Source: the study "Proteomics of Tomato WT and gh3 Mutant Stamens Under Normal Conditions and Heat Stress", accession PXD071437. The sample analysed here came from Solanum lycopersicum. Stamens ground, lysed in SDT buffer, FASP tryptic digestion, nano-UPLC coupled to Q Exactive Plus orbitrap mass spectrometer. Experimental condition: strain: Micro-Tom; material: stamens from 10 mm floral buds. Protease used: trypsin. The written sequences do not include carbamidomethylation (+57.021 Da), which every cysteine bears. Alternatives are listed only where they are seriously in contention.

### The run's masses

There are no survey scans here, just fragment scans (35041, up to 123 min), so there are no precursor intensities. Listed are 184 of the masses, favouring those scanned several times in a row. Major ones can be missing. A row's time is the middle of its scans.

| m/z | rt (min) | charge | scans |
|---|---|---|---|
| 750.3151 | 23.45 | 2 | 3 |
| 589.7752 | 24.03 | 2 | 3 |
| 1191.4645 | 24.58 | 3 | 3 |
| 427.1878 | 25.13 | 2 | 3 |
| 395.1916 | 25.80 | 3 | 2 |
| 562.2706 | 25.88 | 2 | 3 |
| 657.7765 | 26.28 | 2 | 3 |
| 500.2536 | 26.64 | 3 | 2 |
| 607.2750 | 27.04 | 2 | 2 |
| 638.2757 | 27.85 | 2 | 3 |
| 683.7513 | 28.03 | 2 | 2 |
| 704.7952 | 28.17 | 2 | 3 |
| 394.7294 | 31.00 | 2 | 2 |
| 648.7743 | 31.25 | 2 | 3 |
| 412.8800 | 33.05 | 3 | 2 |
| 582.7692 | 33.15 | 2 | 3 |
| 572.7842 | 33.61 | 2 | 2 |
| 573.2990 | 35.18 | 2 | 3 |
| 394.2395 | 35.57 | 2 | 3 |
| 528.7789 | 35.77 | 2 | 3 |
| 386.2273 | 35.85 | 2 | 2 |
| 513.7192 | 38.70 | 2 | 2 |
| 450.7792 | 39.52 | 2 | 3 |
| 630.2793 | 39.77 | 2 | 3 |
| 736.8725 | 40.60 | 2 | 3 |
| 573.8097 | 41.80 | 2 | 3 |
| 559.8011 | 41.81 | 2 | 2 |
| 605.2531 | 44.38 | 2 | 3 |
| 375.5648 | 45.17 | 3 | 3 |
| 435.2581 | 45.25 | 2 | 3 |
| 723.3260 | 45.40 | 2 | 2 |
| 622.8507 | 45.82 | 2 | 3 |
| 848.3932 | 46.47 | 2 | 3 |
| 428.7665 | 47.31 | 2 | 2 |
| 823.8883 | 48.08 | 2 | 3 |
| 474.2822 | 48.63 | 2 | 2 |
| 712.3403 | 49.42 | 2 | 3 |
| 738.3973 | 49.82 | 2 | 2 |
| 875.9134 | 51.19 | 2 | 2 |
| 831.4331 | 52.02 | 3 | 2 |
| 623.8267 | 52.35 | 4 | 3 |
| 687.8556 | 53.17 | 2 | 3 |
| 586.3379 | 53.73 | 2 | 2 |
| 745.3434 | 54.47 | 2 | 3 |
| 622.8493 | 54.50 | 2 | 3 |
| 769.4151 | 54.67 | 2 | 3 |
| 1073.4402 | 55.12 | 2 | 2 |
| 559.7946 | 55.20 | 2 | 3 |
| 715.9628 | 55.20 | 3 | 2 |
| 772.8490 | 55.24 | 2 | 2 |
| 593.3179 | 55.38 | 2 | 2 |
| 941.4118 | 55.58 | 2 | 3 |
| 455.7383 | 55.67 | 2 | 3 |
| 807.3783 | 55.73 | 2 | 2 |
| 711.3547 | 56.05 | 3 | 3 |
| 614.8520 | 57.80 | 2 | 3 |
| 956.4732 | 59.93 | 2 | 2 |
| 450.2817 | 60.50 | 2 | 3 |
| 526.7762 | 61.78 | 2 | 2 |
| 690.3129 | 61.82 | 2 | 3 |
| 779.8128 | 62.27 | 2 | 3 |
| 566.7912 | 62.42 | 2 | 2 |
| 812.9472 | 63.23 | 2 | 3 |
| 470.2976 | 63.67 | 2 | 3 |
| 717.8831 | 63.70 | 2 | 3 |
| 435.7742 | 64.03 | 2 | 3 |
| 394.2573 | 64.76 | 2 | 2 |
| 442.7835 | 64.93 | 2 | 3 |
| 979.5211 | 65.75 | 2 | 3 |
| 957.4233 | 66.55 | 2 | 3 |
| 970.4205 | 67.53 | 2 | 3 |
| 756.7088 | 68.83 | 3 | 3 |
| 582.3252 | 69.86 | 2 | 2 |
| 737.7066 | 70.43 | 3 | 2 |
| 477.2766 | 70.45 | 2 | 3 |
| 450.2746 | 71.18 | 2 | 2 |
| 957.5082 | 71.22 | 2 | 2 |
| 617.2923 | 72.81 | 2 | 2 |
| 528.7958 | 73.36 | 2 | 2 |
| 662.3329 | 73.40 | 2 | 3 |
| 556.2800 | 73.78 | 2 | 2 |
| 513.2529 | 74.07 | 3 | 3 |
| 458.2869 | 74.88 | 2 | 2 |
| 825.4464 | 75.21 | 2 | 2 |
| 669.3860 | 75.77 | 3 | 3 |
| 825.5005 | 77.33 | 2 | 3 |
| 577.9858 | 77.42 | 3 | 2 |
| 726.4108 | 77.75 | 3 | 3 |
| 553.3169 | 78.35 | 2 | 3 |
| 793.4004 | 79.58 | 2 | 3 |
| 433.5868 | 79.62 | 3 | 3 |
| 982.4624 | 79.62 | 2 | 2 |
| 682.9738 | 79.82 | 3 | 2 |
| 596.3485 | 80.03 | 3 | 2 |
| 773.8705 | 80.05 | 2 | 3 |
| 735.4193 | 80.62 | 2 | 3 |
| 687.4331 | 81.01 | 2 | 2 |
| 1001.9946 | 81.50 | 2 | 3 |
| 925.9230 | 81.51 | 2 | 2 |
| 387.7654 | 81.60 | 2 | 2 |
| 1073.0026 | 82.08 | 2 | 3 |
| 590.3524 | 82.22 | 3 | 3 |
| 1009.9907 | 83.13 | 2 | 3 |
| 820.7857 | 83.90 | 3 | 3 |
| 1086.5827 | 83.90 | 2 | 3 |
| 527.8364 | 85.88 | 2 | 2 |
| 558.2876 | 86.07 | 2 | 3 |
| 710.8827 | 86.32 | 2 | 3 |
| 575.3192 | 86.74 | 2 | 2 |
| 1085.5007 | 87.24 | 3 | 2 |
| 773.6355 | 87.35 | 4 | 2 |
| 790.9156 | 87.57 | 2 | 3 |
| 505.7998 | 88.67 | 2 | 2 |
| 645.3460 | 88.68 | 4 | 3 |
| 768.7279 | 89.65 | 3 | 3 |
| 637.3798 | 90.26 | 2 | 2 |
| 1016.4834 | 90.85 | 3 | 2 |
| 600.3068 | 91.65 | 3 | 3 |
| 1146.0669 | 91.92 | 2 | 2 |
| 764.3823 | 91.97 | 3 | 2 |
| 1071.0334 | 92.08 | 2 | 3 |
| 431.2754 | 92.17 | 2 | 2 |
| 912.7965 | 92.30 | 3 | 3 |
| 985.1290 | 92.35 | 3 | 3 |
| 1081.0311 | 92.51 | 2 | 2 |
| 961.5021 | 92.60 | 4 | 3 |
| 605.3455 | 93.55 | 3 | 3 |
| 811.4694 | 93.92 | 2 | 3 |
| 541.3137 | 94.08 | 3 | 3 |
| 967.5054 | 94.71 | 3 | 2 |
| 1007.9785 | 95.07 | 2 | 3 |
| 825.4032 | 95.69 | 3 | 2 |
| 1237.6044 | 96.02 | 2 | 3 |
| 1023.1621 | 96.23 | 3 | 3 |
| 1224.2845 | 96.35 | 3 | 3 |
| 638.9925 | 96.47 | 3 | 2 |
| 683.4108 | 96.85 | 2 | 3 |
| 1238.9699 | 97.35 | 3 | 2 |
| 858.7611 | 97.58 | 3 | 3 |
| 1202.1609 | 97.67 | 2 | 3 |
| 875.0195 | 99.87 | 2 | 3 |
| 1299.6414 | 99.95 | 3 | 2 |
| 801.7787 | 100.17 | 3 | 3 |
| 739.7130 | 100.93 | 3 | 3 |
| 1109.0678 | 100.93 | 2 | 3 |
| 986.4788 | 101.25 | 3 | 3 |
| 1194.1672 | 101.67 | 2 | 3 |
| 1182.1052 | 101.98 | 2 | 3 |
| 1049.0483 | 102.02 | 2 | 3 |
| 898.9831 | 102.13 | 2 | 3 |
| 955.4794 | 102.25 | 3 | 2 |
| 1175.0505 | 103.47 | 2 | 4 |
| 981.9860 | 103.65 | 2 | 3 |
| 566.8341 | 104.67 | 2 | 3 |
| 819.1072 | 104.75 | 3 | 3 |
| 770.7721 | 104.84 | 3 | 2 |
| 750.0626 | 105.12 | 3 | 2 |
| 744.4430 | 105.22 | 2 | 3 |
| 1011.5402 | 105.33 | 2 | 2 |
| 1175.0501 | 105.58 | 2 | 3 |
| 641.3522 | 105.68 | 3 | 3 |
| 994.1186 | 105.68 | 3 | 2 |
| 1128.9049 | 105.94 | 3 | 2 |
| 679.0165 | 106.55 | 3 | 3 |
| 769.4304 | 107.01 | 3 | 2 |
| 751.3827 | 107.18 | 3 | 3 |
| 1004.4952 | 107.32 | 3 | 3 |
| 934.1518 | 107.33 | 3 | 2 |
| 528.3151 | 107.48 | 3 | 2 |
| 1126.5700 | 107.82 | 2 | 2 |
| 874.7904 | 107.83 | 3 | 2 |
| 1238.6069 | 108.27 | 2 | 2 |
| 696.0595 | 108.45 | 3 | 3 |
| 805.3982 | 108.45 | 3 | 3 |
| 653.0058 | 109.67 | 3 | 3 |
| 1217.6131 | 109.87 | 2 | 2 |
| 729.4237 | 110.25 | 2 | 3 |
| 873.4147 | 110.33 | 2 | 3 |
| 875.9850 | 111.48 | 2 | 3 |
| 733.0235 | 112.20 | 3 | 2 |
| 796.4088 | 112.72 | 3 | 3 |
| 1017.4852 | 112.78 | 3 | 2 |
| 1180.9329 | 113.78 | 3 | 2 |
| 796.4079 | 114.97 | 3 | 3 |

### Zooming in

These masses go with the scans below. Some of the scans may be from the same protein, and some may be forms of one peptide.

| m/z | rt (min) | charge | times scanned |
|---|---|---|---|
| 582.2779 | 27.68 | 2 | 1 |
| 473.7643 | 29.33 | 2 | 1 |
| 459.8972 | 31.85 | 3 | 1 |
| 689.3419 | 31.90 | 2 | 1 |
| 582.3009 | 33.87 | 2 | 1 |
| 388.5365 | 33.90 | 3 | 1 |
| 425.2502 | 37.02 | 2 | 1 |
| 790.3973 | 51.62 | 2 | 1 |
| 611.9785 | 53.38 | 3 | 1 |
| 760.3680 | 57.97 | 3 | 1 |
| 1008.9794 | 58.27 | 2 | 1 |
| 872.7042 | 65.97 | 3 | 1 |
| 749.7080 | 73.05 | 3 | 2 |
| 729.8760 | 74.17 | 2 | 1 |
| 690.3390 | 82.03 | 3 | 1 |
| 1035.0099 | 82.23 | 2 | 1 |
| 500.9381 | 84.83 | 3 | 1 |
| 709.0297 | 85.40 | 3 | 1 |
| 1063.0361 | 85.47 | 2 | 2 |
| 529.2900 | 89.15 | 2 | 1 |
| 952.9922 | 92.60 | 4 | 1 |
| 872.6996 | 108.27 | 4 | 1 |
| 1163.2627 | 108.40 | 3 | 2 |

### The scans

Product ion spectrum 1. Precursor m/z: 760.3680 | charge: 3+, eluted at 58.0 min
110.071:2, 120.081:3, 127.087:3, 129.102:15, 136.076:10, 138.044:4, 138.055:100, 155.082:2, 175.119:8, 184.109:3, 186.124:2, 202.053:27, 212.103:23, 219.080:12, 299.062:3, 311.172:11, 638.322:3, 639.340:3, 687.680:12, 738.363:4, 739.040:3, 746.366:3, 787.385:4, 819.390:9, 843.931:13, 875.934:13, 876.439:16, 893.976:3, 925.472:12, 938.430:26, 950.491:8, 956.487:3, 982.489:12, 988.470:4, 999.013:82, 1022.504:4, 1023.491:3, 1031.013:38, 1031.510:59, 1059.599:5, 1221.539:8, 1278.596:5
Rank 1: AM[+15.9949]PNVLM[+15.9949]LRPADGNETAGAYR - 90%
Source protein: transketolase (LOC101265735, A0A3Q7HEZ3)
Peaks accounted for:
imm Y: 136.08
b2-CH4SO: 155.08
y1: 175.12
b2: 219.08
int. PNV: 311.17
y6: 638.32
y19 3+: 687.68
p-CH4SO 3+: 739.04
y15 2+: 819.39
y16-CH4SO 2+: 843.93
y16 2+: 875.93
y16 2+ isotope: 876.44
y17 2+: 925.47
y9: 938.43
y18-CH4SO 2+: 950.49
y18 2+: 982.49
y19-CH4SO 2+: 999.01
y19-NH3 2+: 1022.50
y19 2+: 1031.01
y19 2+ isotope: 1031.51
y12: 1221.54

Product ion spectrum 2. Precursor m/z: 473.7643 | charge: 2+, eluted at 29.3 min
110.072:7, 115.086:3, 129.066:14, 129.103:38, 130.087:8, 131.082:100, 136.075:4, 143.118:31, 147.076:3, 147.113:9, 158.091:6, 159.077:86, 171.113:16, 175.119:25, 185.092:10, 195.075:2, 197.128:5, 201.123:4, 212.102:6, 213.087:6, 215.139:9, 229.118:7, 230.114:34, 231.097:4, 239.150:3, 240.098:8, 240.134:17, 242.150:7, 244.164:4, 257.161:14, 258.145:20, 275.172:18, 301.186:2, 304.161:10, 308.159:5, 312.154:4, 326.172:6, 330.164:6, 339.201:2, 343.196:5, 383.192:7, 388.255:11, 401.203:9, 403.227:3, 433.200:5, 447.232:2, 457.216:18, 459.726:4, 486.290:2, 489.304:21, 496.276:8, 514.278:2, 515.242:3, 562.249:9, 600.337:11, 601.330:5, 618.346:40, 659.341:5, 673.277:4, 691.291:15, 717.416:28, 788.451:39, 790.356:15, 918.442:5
Rank 1: SAAVETLQK - 99%
Source protein: transketolase (LOC101265735, A0A3Q7HEZ3)
Peaks accounted for:
y1-H2O: 129.10
y1-NH3: 130.09
a2: 131.08
int. AV-CO: 143.12
y1: 147.11
b2: 159.08
int. AV: 171.11
int. TL-H2O: 197.13
int. VE-CO: 201.12
b3-H2O: 212.10
int. ET-H2O: 213.09
int. TL: 215.14
int. VE: 229.12
b3: 230.11
int. ET: 231.10
int. LQ: 242.15
y2-H2O: 257.16
y2-NH3: 258.15
y2: 275.17
int. VET-H2O: 312.15
int. VET: 330.16
int. TLQ: 343.20
y3: 388.26
int. AVET: 401.20
y4: 489.30
y5-H2O: 600.34
y5: 618.35
y6: 717.42
y7: 788.45

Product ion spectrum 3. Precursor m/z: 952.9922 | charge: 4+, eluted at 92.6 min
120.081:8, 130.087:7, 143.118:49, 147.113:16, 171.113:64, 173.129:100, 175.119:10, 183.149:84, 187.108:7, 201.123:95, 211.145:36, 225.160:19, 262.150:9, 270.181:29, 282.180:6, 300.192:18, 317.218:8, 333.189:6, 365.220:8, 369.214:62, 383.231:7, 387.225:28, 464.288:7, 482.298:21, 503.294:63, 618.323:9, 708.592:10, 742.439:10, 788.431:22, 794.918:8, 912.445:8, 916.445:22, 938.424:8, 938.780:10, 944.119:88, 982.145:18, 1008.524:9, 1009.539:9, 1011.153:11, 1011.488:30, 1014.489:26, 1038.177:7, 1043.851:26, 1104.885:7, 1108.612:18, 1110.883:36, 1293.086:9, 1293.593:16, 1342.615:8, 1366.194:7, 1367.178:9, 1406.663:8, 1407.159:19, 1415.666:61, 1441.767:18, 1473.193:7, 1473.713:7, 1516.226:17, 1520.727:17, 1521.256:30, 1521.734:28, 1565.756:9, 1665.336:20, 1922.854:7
Rank 1: no confident match

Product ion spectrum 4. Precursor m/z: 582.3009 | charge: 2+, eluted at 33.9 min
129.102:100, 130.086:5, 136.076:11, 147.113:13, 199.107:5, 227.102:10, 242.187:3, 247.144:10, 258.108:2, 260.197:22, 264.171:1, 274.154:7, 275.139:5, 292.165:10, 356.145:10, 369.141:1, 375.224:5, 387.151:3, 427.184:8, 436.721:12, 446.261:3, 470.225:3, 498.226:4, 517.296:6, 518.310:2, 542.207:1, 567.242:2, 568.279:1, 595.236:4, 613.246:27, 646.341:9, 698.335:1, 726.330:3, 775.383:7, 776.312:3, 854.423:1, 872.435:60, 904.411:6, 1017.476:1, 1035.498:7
Rank 1: KYPEEAADLK - 99%
Source protein: transketolase (LOC101265735, A0A3Q7HEZ3)
Peaks accounted for:
y1-H2O: 129.10
y1-NH3: 130.09
imm Y: 136.08
y1: 147.11
int. PE-CO: 199.11
int. PE: 227.10
y2-H2O: 242.19
int. AAD: 258.11
y2: 260.20
a2: 264.17
b2-H2O: 274.15
b2-NH3: 275.14
b2: 292.17
int. PEE: 356.15
y3: 375.22
int. EAAD: 387.15
int. PEEA: 427.18
y8 2+: 436.72
y4: 446.26
y5: 517.30
int. PEEAAD: 613.25
y6: 646.34
y7: 775.38
y8-H2O: 854.42
y8: 872.44
b8: 904.41
y9: 1035.50

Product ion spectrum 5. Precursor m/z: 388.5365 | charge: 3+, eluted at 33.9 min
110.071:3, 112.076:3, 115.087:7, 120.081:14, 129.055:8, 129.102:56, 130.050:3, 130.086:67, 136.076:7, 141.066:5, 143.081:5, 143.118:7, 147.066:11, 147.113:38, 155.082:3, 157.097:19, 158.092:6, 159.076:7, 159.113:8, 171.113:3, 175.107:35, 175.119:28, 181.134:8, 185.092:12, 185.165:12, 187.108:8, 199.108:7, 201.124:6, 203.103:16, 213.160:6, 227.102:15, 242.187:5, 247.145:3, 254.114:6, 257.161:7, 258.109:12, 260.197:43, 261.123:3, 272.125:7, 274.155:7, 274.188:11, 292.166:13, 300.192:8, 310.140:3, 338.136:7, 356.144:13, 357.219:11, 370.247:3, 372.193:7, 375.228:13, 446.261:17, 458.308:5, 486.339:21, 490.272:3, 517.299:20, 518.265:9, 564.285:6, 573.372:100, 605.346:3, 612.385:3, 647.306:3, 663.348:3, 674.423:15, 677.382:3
The same neutral mass as scan 4, in a different charge state and at about the same time. The peaks in common include scan 4's b2, y1, y2, y3, y4 and y5.
Rank 1: KYPEEAADLK - 99%
Source protein: transketolase (LOC101265735, A0A3Q7HEZ3)
Peaks accounted for:
y1-H2O: 129.10
y1-NH3: 130.09
imm Y: 136.08
y1: 147.11
y2-H2O: 242.19
int. EAA-H2O: 254.11
int. AAD: 258.11
y2: 260.20
int. EAA: 272.13
b2-H2O: 274.16
b2: 292.17
int. PEE-H2O: 338.14
int. PEE: 356.14
b3-NH3: 372.19
y3: 375.23
y4: 446.26
y5: 517.30
b4: 518.27
b5: 647.31

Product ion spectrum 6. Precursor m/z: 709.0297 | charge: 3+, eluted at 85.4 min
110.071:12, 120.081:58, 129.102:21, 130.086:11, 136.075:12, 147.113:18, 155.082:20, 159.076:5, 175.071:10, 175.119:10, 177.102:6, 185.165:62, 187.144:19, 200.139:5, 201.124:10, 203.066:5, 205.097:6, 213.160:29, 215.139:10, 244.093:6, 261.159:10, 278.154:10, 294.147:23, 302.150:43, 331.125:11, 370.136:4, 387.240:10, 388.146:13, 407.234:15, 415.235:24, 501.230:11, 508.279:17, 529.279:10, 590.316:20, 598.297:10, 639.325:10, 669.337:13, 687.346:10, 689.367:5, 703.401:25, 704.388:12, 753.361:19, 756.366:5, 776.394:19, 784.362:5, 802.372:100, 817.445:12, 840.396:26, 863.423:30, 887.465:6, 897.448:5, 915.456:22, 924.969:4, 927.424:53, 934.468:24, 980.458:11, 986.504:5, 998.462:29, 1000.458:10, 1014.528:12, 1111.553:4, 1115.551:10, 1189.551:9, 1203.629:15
Rank 1: VLPGFLGGSADLASSNMTLM[+15.9949]K - 99%
Source protein: transketolase (LOC101265735, A0A3Q7HEZ3)
Peaks accounted for:
imm F: 120.08
y1-H2O: 129.10
y1-NH3: 130.09
y1: 147.11
a2: 185.17
b2: 213.16
y2: 294.15
int. PGF: 302.15
int. GSAD: 331.13
y3: 407.23
int. LPGF: 415.24
y4: 508.28
int. PGFLGG: 529.28
y5: 639.33
y6-CH4SO: 689.37
y6: 753.36
y7-CH4SO: 776.39
y7: 840.40
y8: 927.42
y9-CH4SO: 934.47
y9-H2O: 980.46
y9: 998.46
b11: 1014.53
y10: 1111.55

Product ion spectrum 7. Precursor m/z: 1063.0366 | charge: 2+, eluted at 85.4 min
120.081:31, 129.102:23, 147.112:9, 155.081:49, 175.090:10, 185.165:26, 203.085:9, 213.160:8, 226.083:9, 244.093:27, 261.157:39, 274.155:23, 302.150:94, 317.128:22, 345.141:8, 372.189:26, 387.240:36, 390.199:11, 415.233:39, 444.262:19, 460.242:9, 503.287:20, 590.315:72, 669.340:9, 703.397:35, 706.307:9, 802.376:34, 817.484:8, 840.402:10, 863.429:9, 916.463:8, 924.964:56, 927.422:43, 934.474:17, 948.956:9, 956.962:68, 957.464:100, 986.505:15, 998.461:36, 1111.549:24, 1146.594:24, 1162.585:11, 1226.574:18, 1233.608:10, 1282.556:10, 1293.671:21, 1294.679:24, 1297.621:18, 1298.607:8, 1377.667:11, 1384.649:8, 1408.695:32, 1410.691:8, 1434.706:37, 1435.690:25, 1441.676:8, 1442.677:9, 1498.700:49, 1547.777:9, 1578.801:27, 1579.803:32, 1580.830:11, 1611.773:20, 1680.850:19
The same neutral mass as scan 6, in a different charge state and at about the same time. Shared peaks include scan 6's b2, y1, y7, y8, y9 and y10.
Rank 1: VLPGFLGGSADLASSNMTLM[+15.9949]K - 50% or VLPGFLGGSADLASSNM[+15.9949]TLMK - 45%
Source protein: transketolase (LOC101265735, A0A3Q7HEZ3)
Peaks accounted for, assuming the first:
imm F: 120.08
y1-H2O: 129.10
y1: 147.11
a2: 185.17
b2: 213.16
int. PGF: 302.15
y3-NH3: 390.20
int. LPGF: 415.23
y7: 840.40
y8-CH4SO: 863.43
y19-CH4SO 2+: 924.96
y8: 927.42
y9-CH4SO: 934.47
y19 2+: 956.96
y19 2+ isotope: 957.46
y9: 998.46
y10: 1111.55
y11-CH4SO: 1162.59
y11: 1226.57
y12-CH4SO: 1233.61
y12: 1297.62
y14-CH4SO: 1377.67
y13: 1384.65
y14: 1441.68
y14 isotope: 1442.68
y15: 1498.70
y16-CH4SO: 1547.78
y16: 1611.77

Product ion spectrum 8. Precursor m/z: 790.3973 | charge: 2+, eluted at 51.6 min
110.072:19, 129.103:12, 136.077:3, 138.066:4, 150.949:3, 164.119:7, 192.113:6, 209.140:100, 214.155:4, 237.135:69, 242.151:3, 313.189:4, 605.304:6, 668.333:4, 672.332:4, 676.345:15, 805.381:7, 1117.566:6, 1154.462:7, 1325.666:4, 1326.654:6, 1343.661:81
Rank 1: HVPEGAALEAGWNTK - 90%
Source protein: transketolase (LOC101265735, A0A3Q7HEZ3)
Peaks accounted for:
imm H: 110.07
y1-H2O: 129.10
a2: 209.14
b2: 237.14
int. GAAL: 313.19
y5: 605.30
y13 2+: 672.33
y6: 676.35
y7: 805.38
y11: 1117.57
y13: 1343.66

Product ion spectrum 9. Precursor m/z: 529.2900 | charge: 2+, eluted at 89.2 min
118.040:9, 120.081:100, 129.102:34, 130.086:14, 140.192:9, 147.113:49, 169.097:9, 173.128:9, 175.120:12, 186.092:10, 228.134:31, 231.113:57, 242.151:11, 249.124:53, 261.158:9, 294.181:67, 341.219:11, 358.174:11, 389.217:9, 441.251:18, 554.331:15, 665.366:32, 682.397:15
Rank 1: EFVQLFFK - 99%
Source protein: HR-like lesion-inducer (LOC101246566, A0A3Q7I8B0)
Peaks accounted for:
imm F: 120.08
y1-H2O: 129.10
y1-NH3: 130.09
y1: 147.11
int. VQ: 228.13
int. QL: 242.15
a2: 249.12
int. LF: 261.16
y2: 294.18
int. VQL: 341.22
b3-H2O: 358.17
int. QLF: 389.22
y3: 441.25
y4: 554.33
y5-NH3: 665.37
y5: 682.40

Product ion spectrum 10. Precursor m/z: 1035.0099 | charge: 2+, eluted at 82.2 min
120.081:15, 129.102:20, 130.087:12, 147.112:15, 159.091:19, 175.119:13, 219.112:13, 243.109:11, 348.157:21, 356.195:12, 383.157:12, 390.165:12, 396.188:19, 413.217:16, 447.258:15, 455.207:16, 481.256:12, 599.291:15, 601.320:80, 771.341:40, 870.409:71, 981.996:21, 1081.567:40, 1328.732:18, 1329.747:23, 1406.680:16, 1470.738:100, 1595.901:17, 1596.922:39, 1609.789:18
Rank 1: QNLGWPYEPFHVPEEVK - 90%
Source protein: transketolase (LOC101265735, A0A3Q7HEZ3)
Peaks accounted for:
imm F: 120.08
y1-H2O: 129.10
y1-NH3: 130.09
y1: 147.11
imm W: 159.09
b2: 243.11
b3: 356.20
int. PYE: 390.17
b4-NH3: 396.19
b4: 413.22
int. PFHV: 481.26
b5: 599.29
y5: 601.32
int. PYEPFH: 771.34
y9: 1081.57
y12: 1470.74

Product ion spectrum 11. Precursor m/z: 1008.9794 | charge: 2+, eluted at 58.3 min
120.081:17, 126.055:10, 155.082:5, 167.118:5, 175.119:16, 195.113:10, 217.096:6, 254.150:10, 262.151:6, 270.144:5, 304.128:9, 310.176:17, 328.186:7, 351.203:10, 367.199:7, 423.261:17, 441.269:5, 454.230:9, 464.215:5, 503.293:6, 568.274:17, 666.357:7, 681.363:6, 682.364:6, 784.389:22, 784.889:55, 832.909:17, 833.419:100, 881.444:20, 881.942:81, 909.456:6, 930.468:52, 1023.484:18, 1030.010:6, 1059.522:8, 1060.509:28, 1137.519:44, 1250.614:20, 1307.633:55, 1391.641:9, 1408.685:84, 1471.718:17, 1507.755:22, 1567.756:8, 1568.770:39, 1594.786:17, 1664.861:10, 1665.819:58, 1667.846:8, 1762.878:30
Rank 1: FSSTSVTGLNNNEYQISR - 90%
Source protein: Methyltransferase (LOC101252433, A0A3Q7EJ67)
Peaks accounted for:
imm F: 120.08
y1: 175.12
b2-H2O: 217.10
y2: 262.15
b3-H2O: 304.13
y4: 503.29
y5: 666.36
y8: 1023.48
y9: 1137.52
y10: 1250.61
y11: 1307.63
y12-NH3: 1391.64
y12: 1408.69
y13: 1507.76
y14: 1594.79

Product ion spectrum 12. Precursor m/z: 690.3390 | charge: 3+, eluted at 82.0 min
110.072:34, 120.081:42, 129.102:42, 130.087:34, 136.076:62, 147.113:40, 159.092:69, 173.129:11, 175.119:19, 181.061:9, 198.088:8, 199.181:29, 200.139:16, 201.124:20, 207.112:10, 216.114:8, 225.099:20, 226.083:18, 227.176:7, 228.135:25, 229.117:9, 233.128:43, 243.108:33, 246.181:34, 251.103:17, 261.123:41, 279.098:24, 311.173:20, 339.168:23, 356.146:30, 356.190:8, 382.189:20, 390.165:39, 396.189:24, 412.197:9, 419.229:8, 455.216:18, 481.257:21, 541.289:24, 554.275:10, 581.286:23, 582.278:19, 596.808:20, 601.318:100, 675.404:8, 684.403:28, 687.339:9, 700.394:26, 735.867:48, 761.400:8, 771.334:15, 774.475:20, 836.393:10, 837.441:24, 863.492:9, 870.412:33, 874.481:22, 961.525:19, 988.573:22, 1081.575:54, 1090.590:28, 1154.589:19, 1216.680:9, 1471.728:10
The same neutral mass as scan 10, at another charge and at about the same time. The peaks in common include that scan's b2, b3, y1, y5 and y9.
Rank 1: QNLGWPYEPFHVPEEVK - 99%
Source protein: transketolase (LOC101265735, A0A3Q7HEZ3)
Peaks accounted for:
imm H: 110.07
imm F: 120.08
y1-H2O: 129.10
y1-NH3: 130.09
imm Y: 136.08
y1: 147.11
imm W: 159.09
int. NL-CO: 200.14
int. EV-CO: 201.12
b2-H2O: 225.10
b2-NH3: 226.08
int. NL: 228.14
int. EV: 229.12
int. PY-CO: 233.13
b2: 243.11
y2: 246.18
int. PY: 261.12
b3-NH3: 339.17
int. PEE: 356.15
b3: 356.19
int. PFH: 382.19
int. PYE: 390.17
b4-NH3: 396.19
y7 2+: 419.23
int. VPEE: 455.22
int. PFHV: 481.26
y9 2+: 541.29
b5-H2O: 581.29
b5-NH3: 582.28
y10-H2O 2+: 596.81
y5: 601.32
y11 2+: 687.34
y6: 700.39
y12 2+: 735.87
y7: 837.44
y9: 1081.58

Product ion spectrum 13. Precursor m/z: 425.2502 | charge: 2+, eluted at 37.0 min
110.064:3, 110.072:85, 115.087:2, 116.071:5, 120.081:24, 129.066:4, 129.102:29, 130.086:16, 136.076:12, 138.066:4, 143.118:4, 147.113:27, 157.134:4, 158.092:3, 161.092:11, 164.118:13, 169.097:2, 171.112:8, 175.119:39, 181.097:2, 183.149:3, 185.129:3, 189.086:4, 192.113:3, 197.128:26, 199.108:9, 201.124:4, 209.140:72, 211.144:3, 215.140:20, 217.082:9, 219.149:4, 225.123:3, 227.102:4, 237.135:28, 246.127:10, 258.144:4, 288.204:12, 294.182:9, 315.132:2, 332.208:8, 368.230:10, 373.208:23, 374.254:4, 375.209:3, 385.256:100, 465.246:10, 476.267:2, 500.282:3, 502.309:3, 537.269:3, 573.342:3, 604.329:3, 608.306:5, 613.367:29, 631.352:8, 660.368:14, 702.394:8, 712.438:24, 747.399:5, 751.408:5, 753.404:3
Rank 1: HVLDPIR - 99%
Source protein: Fe2OG dioxygenase domain-containing protein (A0A3Q7HHI5)
Peaks accounted for:
imm H: 110.07
y1-NH3: 158.09
y1: 175.12
int. PI-CO: 183.15
a2: 209.14
int. PI: 211.14
b2: 237.14
y2: 288.20
b3-H2O: 332.21
y3-NH3: 368.23
y3: 385.26
b4: 465.25
y4: 500.28
y5: 613.37
y6: 712.44

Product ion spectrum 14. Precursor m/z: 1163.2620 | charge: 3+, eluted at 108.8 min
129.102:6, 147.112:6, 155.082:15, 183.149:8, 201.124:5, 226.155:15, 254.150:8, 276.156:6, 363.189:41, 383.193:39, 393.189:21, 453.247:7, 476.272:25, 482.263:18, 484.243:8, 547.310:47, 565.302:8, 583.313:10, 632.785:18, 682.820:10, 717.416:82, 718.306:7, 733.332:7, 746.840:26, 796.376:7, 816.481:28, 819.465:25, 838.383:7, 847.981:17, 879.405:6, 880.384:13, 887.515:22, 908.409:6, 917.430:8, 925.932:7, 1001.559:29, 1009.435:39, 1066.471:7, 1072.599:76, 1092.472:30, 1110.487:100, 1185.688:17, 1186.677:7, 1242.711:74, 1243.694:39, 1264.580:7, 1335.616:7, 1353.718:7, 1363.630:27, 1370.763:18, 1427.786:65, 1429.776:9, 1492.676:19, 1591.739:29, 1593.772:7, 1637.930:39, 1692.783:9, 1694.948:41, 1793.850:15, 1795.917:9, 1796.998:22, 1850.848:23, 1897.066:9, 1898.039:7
Rank 1: TPGHPENFETPGVEVTTGPLGQGIANAVGLALSEK - 99%
Source protein: transketolase (LOC101265735, A0A3Q7HEZ3)
Peaks accounted for:
y1-H2O: 129.10
y1: 147.11
int. PG: 155.08
int. VT: 201.12
int. PGV: 254.15
y2: 276.16
y3: 363.19
int. PGVE: 383.19
b4: 393.19
int. PLGQG: 453.25
y4: 476.27
int. PGVEV: 482.26
y5: 547.31
int. PGVEVT: 583.31
b12 2+: 632.79
y7: 717.42
int. PENFET: 718.31
b7: 733.33
b14 2+: 746.84
b15 2+: 796.38
y8: 816.48
y17 2+: 819.47
b16-NH3 2+: 838.38
y18 2+: 847.98
b8: 880.38
y9: 887.52
b18-NH3 2+: 917.43
b18 2+: 925.93
y10: 1001.56
b9: 1009.44
y11: 1072.60
b10-H2O: 1092.47
b10: 1110.49
y12: 1185.69
y13: 1242.71
b12: 1264.58
y14-NH3: 1353.72
b13: 1363.63
y14: 1370.76
y15: 1427.79
b14: 1492.68
b15: 1591.74
y17: 1637.93
b16: 1692.78
y18: 1694.95
b17: 1793.85
b18: 1850.85
y20: 1897.07

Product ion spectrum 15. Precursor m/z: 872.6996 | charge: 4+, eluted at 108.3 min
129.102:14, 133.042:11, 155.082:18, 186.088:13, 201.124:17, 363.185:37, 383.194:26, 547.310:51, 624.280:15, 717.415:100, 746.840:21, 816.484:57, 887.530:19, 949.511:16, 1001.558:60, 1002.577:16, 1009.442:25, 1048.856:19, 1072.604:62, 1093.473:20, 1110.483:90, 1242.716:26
The same neutral mass as scan 14, in a different charge state and at about the same time. Shared peaks include that scan's y3, y5, y7, y8, y9, y10, y11 and y13.
Rank 1: TPGHPENFETPGVEVTTGPLGQGIANAVGLALSEK - 90%
Source protein: transketolase (LOC101265735, A0A3Q7HEZ3)
Peaks accounted for:
y1-H2O: 129.10
int. PG: 155.08
int. GQ: 186.09
int. VT: 201.12
y3: 363.19
int. PGVE: 383.19
y5: 547.31
b12-NH3 2+: 624.28
y7: 717.42
b14 2+: 746.84
y8: 816.48
y9: 887.53
y10: 1001.56
b9: 1009.44
y11: 1072.60
b10-NH3: 1093.47
b10: 1110.48
y13: 1242.72

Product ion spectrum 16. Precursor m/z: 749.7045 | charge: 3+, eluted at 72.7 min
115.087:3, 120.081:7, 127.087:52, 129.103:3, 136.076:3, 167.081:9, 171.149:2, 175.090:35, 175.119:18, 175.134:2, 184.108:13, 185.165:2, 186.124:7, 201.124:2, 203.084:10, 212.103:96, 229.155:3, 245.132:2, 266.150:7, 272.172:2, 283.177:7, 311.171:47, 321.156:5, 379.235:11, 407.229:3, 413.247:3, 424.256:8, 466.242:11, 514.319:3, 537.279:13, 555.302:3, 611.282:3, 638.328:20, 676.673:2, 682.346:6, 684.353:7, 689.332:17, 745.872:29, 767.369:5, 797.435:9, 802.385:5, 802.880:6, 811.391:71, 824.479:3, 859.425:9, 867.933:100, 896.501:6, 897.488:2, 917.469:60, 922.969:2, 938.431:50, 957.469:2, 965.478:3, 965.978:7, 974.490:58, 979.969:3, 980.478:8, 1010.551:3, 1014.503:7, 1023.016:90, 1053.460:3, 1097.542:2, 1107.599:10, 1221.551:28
Relative to scan 1, the neutral mass is about 31.99 Da lighter. Recurring here: that scan's y1, y6, y9 and y12.
Rank 1: AMPNVLMLRPADGNETAGAYR - 99%
Source protein: transketolase (LOC101265735, A0A3Q7HEZ3)
Peaks accounted for:
imm Y: 136.08
a2: 175.09
y1: 175.12
int. PN-CO: 184.11
b2: 203.08
int. PN: 212.10
int. LM: 245.13
int. PNV: 311.17
y2-NH3: 321.16
int. PNVL: 424.26
y4: 466.24
int. LMLR: 514.32
y5: 537.28
y12 2+: 611.28
y6: 638.33
y19 3+: 682.35
y13 2+: 689.33
y14 2+: 745.87
y7: 767.37
y15-H2O 2+: 802.39
y15-NH3 2+: 802.88
y15 2+: 811.39
y16-NH3 2+: 859.43
y16 2+: 867.93
y17 2+: 917.47
y9: 938.43
y18-H2O 2+: 965.48
y18-NH3 2+: 965.98
y18 2+: 974.49
y19-NH3 2+: 1014.50
y19 2+: 1023.02
y10: 1053.46
y12: 1221.55

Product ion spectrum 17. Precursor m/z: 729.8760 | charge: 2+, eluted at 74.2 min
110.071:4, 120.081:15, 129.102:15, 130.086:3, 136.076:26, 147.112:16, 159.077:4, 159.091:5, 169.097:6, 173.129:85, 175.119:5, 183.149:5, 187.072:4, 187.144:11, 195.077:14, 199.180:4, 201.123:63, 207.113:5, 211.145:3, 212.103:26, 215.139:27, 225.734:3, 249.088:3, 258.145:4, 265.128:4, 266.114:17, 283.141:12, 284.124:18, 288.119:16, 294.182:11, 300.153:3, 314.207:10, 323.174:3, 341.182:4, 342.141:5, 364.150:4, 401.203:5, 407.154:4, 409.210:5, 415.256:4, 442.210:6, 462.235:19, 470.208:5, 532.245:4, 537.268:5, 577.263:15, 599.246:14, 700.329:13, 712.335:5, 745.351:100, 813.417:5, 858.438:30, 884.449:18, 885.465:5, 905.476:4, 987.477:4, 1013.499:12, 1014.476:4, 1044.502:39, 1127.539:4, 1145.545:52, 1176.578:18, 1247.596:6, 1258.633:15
Rank 1: SIITGELPADWEK - 99%
Source protein: transketolase (LOC101265735, A0A3Q7HEZ3)
Peaks accounted for:
y1-H2O: 129.10
y1-NH3: 130.09
y1: 147.11
int. TG: 159.08
imm W: 159.09
int. PA: 169.10
a2: 173.13
int. LP-CO: 183.15
int. GE: 187.07
int. IT-CO: 187.14
b2: 201.12
int. LP: 211.15
int. IT: 215.14
y2-H2O: 258.15
int. PAD: 284.12
int. TGE: 288.12
int. GEL: 300.15
b3: 314.21
int. ITGE: 401.20
b4: 415.26
y3: 462.24
y4: 577.26
int. PADWE: 599.25
y6: 745.35
y7: 858.44
y8: 987.48
y9: 1044.50
y10-H2O: 1127.54
y10: 1145.55
y11: 1258.63
Probably mixed in: NPAYEALYQDFK [z=2] - b2 212.10, b3 283.14, y2 294.18, y3 409.21, y4 537.27, y5 700.33, y6 813.42, y7 884.45, y8 1013.50, y10 1247.60

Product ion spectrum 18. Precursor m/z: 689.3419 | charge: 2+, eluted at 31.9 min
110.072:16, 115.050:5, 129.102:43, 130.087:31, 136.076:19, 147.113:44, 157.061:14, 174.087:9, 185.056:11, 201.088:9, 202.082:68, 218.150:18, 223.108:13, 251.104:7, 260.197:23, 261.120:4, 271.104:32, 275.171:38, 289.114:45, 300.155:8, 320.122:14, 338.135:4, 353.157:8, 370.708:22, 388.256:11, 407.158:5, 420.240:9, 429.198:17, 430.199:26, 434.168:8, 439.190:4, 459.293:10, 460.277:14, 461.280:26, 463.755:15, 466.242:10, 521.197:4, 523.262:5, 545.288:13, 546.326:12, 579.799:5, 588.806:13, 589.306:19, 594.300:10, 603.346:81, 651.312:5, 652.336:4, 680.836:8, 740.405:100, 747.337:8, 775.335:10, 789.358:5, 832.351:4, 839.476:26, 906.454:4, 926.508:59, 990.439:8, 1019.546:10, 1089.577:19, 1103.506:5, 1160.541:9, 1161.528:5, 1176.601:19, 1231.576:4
Rank 1: SNSYSVHGSALGAK - 99%
Source protein: transketolase (LOC101265735, A0A3Q7HEZ3)
Peaks accounted for:
imm H: 110.07
y1-H2O: 129.10
y1-NH3: 130.09
imm Y: 136.08
y1: 147.11
a2: 174.09
b2-NH3: 185.06
b2: 202.08
y2: 218.15
int. SY-CO: 223.11
int. SY: 251.10
a3: 261.12
b3-H2O: 271.10
y3: 275.17
b3: 289.11
int. SYS-H2O: 320.12
int. SYS: 338.14
int. HGSA: 353.16
y8 2+: 370.71
y4: 388.26
y9 2+: 420.24
b4-H2O: 434.17
y5: 459.29
y10 2+: 463.76
b5-H2O: 521.20
y11 2+: 545.29
y6: 546.33
y12-H2O 2+: 579.80
y12 2+: 588.81
y12 2+ isotope: 589.31
y7: 603.35
p-NH3 2+: 680.84
y8: 740.41
a7: 747.34
b7: 775.34
b8: 832.35
y9: 839.48
y10: 926.51
b10: 990.44
y11: 1089.58
b11: 1103.51
b12: 1160.54
y12: 1176.60
b13: 1231.58

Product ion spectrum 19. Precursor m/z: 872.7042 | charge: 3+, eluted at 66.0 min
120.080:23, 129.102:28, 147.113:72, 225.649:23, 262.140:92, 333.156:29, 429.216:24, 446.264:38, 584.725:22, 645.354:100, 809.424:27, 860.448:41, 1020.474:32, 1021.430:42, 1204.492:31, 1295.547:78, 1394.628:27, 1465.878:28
Rank 1: none found

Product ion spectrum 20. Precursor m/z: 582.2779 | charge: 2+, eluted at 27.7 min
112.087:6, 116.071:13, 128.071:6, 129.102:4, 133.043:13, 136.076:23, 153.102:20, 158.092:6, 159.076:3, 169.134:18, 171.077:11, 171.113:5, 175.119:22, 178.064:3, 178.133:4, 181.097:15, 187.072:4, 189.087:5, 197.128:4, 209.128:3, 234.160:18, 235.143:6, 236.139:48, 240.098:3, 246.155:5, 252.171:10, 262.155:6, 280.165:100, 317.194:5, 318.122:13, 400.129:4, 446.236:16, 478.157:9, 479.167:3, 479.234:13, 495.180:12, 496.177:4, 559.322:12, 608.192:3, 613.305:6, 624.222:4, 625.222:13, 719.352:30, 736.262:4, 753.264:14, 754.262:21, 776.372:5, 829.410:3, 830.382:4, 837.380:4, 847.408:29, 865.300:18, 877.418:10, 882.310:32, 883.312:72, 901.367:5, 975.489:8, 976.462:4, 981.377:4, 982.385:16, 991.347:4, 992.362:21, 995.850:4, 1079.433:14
Rank 1: STQQCLEAAR - 99%
Source protein: Methyltransferase (LOC101252433, A0A3Q7EJ67)
Peaks accounted for:
imm R-NH3: 112.09
imm C(cam): 133.04
y1-NH3: 158.09
b2-H2O: 171.08
y1: 175.12
b2: 189.09
y2: 246.16
y5 2+: 280.17
y3: 317.19
y4: 446.24
y8-H2O 2+: 479.23
y5: 559.32
y6: 719.35
y7-NH3: 830.38
y7: 847.41
b8-NH3: 901.37

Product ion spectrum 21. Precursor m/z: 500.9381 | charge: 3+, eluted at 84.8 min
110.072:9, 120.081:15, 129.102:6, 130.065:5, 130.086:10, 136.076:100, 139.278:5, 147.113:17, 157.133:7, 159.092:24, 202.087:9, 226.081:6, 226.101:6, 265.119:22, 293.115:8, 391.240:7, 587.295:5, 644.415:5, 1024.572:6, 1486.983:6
Rank 1: YEALGWHVIWVK - 90%
Source protein: transketolase (LOC101265735, A0A3Q7HEZ3)
Peaks accounted for:
imm H: 110.07
y1-H2O: 129.10
y1-NH3: 130.09
imm Y: 136.08
y1: 147.11
imm W: 159.09
a2: 265.12
b2: 293.12
y6 2+: 391.24
y5: 644.42
y8: 1024.57

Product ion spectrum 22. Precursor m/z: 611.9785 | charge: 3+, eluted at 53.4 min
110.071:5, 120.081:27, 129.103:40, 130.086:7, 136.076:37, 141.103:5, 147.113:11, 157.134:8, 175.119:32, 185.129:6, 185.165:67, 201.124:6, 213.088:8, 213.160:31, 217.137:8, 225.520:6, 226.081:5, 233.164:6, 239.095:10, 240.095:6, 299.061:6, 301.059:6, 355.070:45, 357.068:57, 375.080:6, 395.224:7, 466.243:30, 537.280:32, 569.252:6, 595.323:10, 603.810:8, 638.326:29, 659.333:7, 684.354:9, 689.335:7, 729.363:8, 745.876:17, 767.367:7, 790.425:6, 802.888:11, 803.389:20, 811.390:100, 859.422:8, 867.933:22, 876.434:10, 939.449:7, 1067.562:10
Against scan 16, this peptide measures about 413.18 Da lighter. Recurring here: scan 16's y4, y5, y6, y7, y13 2+, y14 2+, y15 2+ and y16 2+.
Rank 1: VLMLRPADGNETAGAYR - 99%
Source protein: transketolase (LOC101265735, A0A3Q7HEZ3)
Peaks accounted for:
imm Y: 136.08
y1: 175.12
a2: 185.17
b2: 213.16
y4: 466.24
y5: 537.28
y6: 638.33
y13 2+: 689.34
y14 2+: 745.88
y7: 767.37
y15-NH3 2+: 802.89
y15-NH3 2+ isotope: 803.39
y15 2+: 811.39
y16-NH3 2+: 859.42
y16 2+: 867.93
b10: 1067.56

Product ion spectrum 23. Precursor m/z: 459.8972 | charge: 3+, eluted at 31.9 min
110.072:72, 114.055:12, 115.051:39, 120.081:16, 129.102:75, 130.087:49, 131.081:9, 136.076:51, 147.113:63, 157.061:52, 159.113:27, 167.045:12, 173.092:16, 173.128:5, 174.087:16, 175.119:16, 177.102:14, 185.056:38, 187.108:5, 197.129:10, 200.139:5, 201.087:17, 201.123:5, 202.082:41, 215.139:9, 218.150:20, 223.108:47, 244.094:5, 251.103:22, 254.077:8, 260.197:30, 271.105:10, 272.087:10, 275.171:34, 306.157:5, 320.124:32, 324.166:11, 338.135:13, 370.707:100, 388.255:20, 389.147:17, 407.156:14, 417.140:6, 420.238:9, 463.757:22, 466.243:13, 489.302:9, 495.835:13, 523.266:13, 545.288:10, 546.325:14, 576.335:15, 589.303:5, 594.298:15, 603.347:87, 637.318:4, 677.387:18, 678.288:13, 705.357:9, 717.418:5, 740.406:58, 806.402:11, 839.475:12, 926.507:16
Same neutral mass as scan 18, in a different charge state and at about the same time. Shared peaks include scan 18's y7, y8, y8 2+, y9, y9 2+, y10, y10 2+ and y11 2+.
Rank 1: SNSYSVHGSALGAK - 99%
Source protein: transketolase (LOC101265735, A0A3Q7HEZ3)
Peaks accounted for:
imm H: 110.07
y1-H2O: 129.10
y1-NH3: 130.09
imm Y: 136.08
y1: 147.11
int. SV-CO: 159.11
a2: 174.09
b2-NH3: 185.06
int. SV: 187.11
y2-H2O: 200.14
y2-NH3: 201.12
b2: 202.08
y2: 218.15
int. SY-CO: 223.11
int. SY: 251.10
b3-H2O: 271.11
b3-NH3: 272.09
y3: 275.17
int. SVH-H2O: 306.16
int. SYS-H2O: 320.12
int. SVH: 324.17
int. SYS: 338.14
y8 2+: 370.71
y4: 388.26
y9 2+: 420.24
y10 2+: 463.76
y11 2+: 545.29
y6: 546.33
y7: 603.35
y13-NH3 2+: 637.32
y8: 740.41
y9: 839.48
y10: 926.51

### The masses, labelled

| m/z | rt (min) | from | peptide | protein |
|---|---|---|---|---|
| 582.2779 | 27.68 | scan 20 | STQQCLEAAR | Methyltransferase (A0A3Q7EJ67) |
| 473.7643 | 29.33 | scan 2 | SAAVETLQK | transketolase (A0A3Q7HEZ3) |
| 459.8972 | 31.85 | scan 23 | SNSYSVHGSALGAK | transketolase (A0A3Q7HEZ3) |
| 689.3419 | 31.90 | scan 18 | SNSYSVHGSALGAK | transketolase (A0A3Q7HEZ3) |
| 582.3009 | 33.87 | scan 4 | KYPEEAADLK | transketolase (A0A3Q7HEZ3) |
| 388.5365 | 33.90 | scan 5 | KYPEEAADLK | transketolase (A0A3Q7HEZ3) |
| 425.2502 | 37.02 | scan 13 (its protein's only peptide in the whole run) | HVLDPIR | Fe2OG dioxygenase domain-containing protein (A0A3Q7HHI5) (rests on one peptide) |
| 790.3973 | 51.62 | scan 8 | HVPEGAALEAGWNTK | transketolase (A0A3Q7HEZ3) |
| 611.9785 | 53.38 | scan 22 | VLMLRPADGNETAGAYR | transketolase (A0A3Q7HEZ3) |
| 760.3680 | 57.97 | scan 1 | AM[+15.9949]PNVLM[+15.9949]LRPADGNETAGAYR | transketolase (A0A3Q7HEZ3) |
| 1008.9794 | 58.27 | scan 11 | FSSTSVTGLNNNEYQISR | Methyltransferase (A0A3Q7EJ67) |
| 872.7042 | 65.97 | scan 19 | unknown | - |
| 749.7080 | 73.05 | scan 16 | AMPNVLMLRPADGNETAGAYR | transketolase (A0A3Q7HEZ3) |
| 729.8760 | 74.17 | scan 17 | SIITGELPADWEK | transketolase (A0A3Q7HEZ3) |
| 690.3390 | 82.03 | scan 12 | QNLGWPYEPFHVPEEVK | transketolase (A0A3Q7HEZ3) |
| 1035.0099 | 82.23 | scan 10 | QNLGWPYEPFHVPEEVK | transketolase (A0A3Q7HEZ3) |
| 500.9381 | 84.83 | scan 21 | YEALGWHVIWVK | transketolase (A0A3Q7HEZ3) |
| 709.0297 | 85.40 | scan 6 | VLPGFLGGSADLASSNMTLM[+15.9949]K | transketolase (A0A3Q7HEZ3) |
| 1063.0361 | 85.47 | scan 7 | VLPGFLGGSADLASSNMTLM[+15.9949]K (site uncertain) | transketolase (A0A3Q7HEZ3) |
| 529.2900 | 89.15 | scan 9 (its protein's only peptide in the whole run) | EFVQLFFK | HR-like lesion-inducer (A0A3Q7I8B0) (rests on one peptide) |
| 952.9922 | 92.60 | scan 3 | unknown | - |
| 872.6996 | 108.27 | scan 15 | TPGHPENFETPGVEVTTGPLGQGIANAVGLALSEK | transketolase (A0A3Q7HEZ3) |
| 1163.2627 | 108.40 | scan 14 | TPGHPENFETPGVEVTTGPLGQGIANAVGLALSEK | transketolase (A0A3Q7HEZ3) |

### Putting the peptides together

- Scans 1, 2, 4, 5, 6, 7, 8, 10, 12, 14, 15, 16, 17, 18, 21, 22 and 23: 11 peptides of transketolase (LOC101265735, A0A3Q7HEZ3). These scans cover residues 72-80, 180-214, 288-299, 339-352, 359-375, 381-395, 402-424, 452-472 and 567-587 of its 746 residues.
- Scans 11 and 20: 2 peptides of Methyltransferase (LOC101252433, A0A3Q7EJ67). These scans cover residues 121-138 and 237-246 of its 346 residues.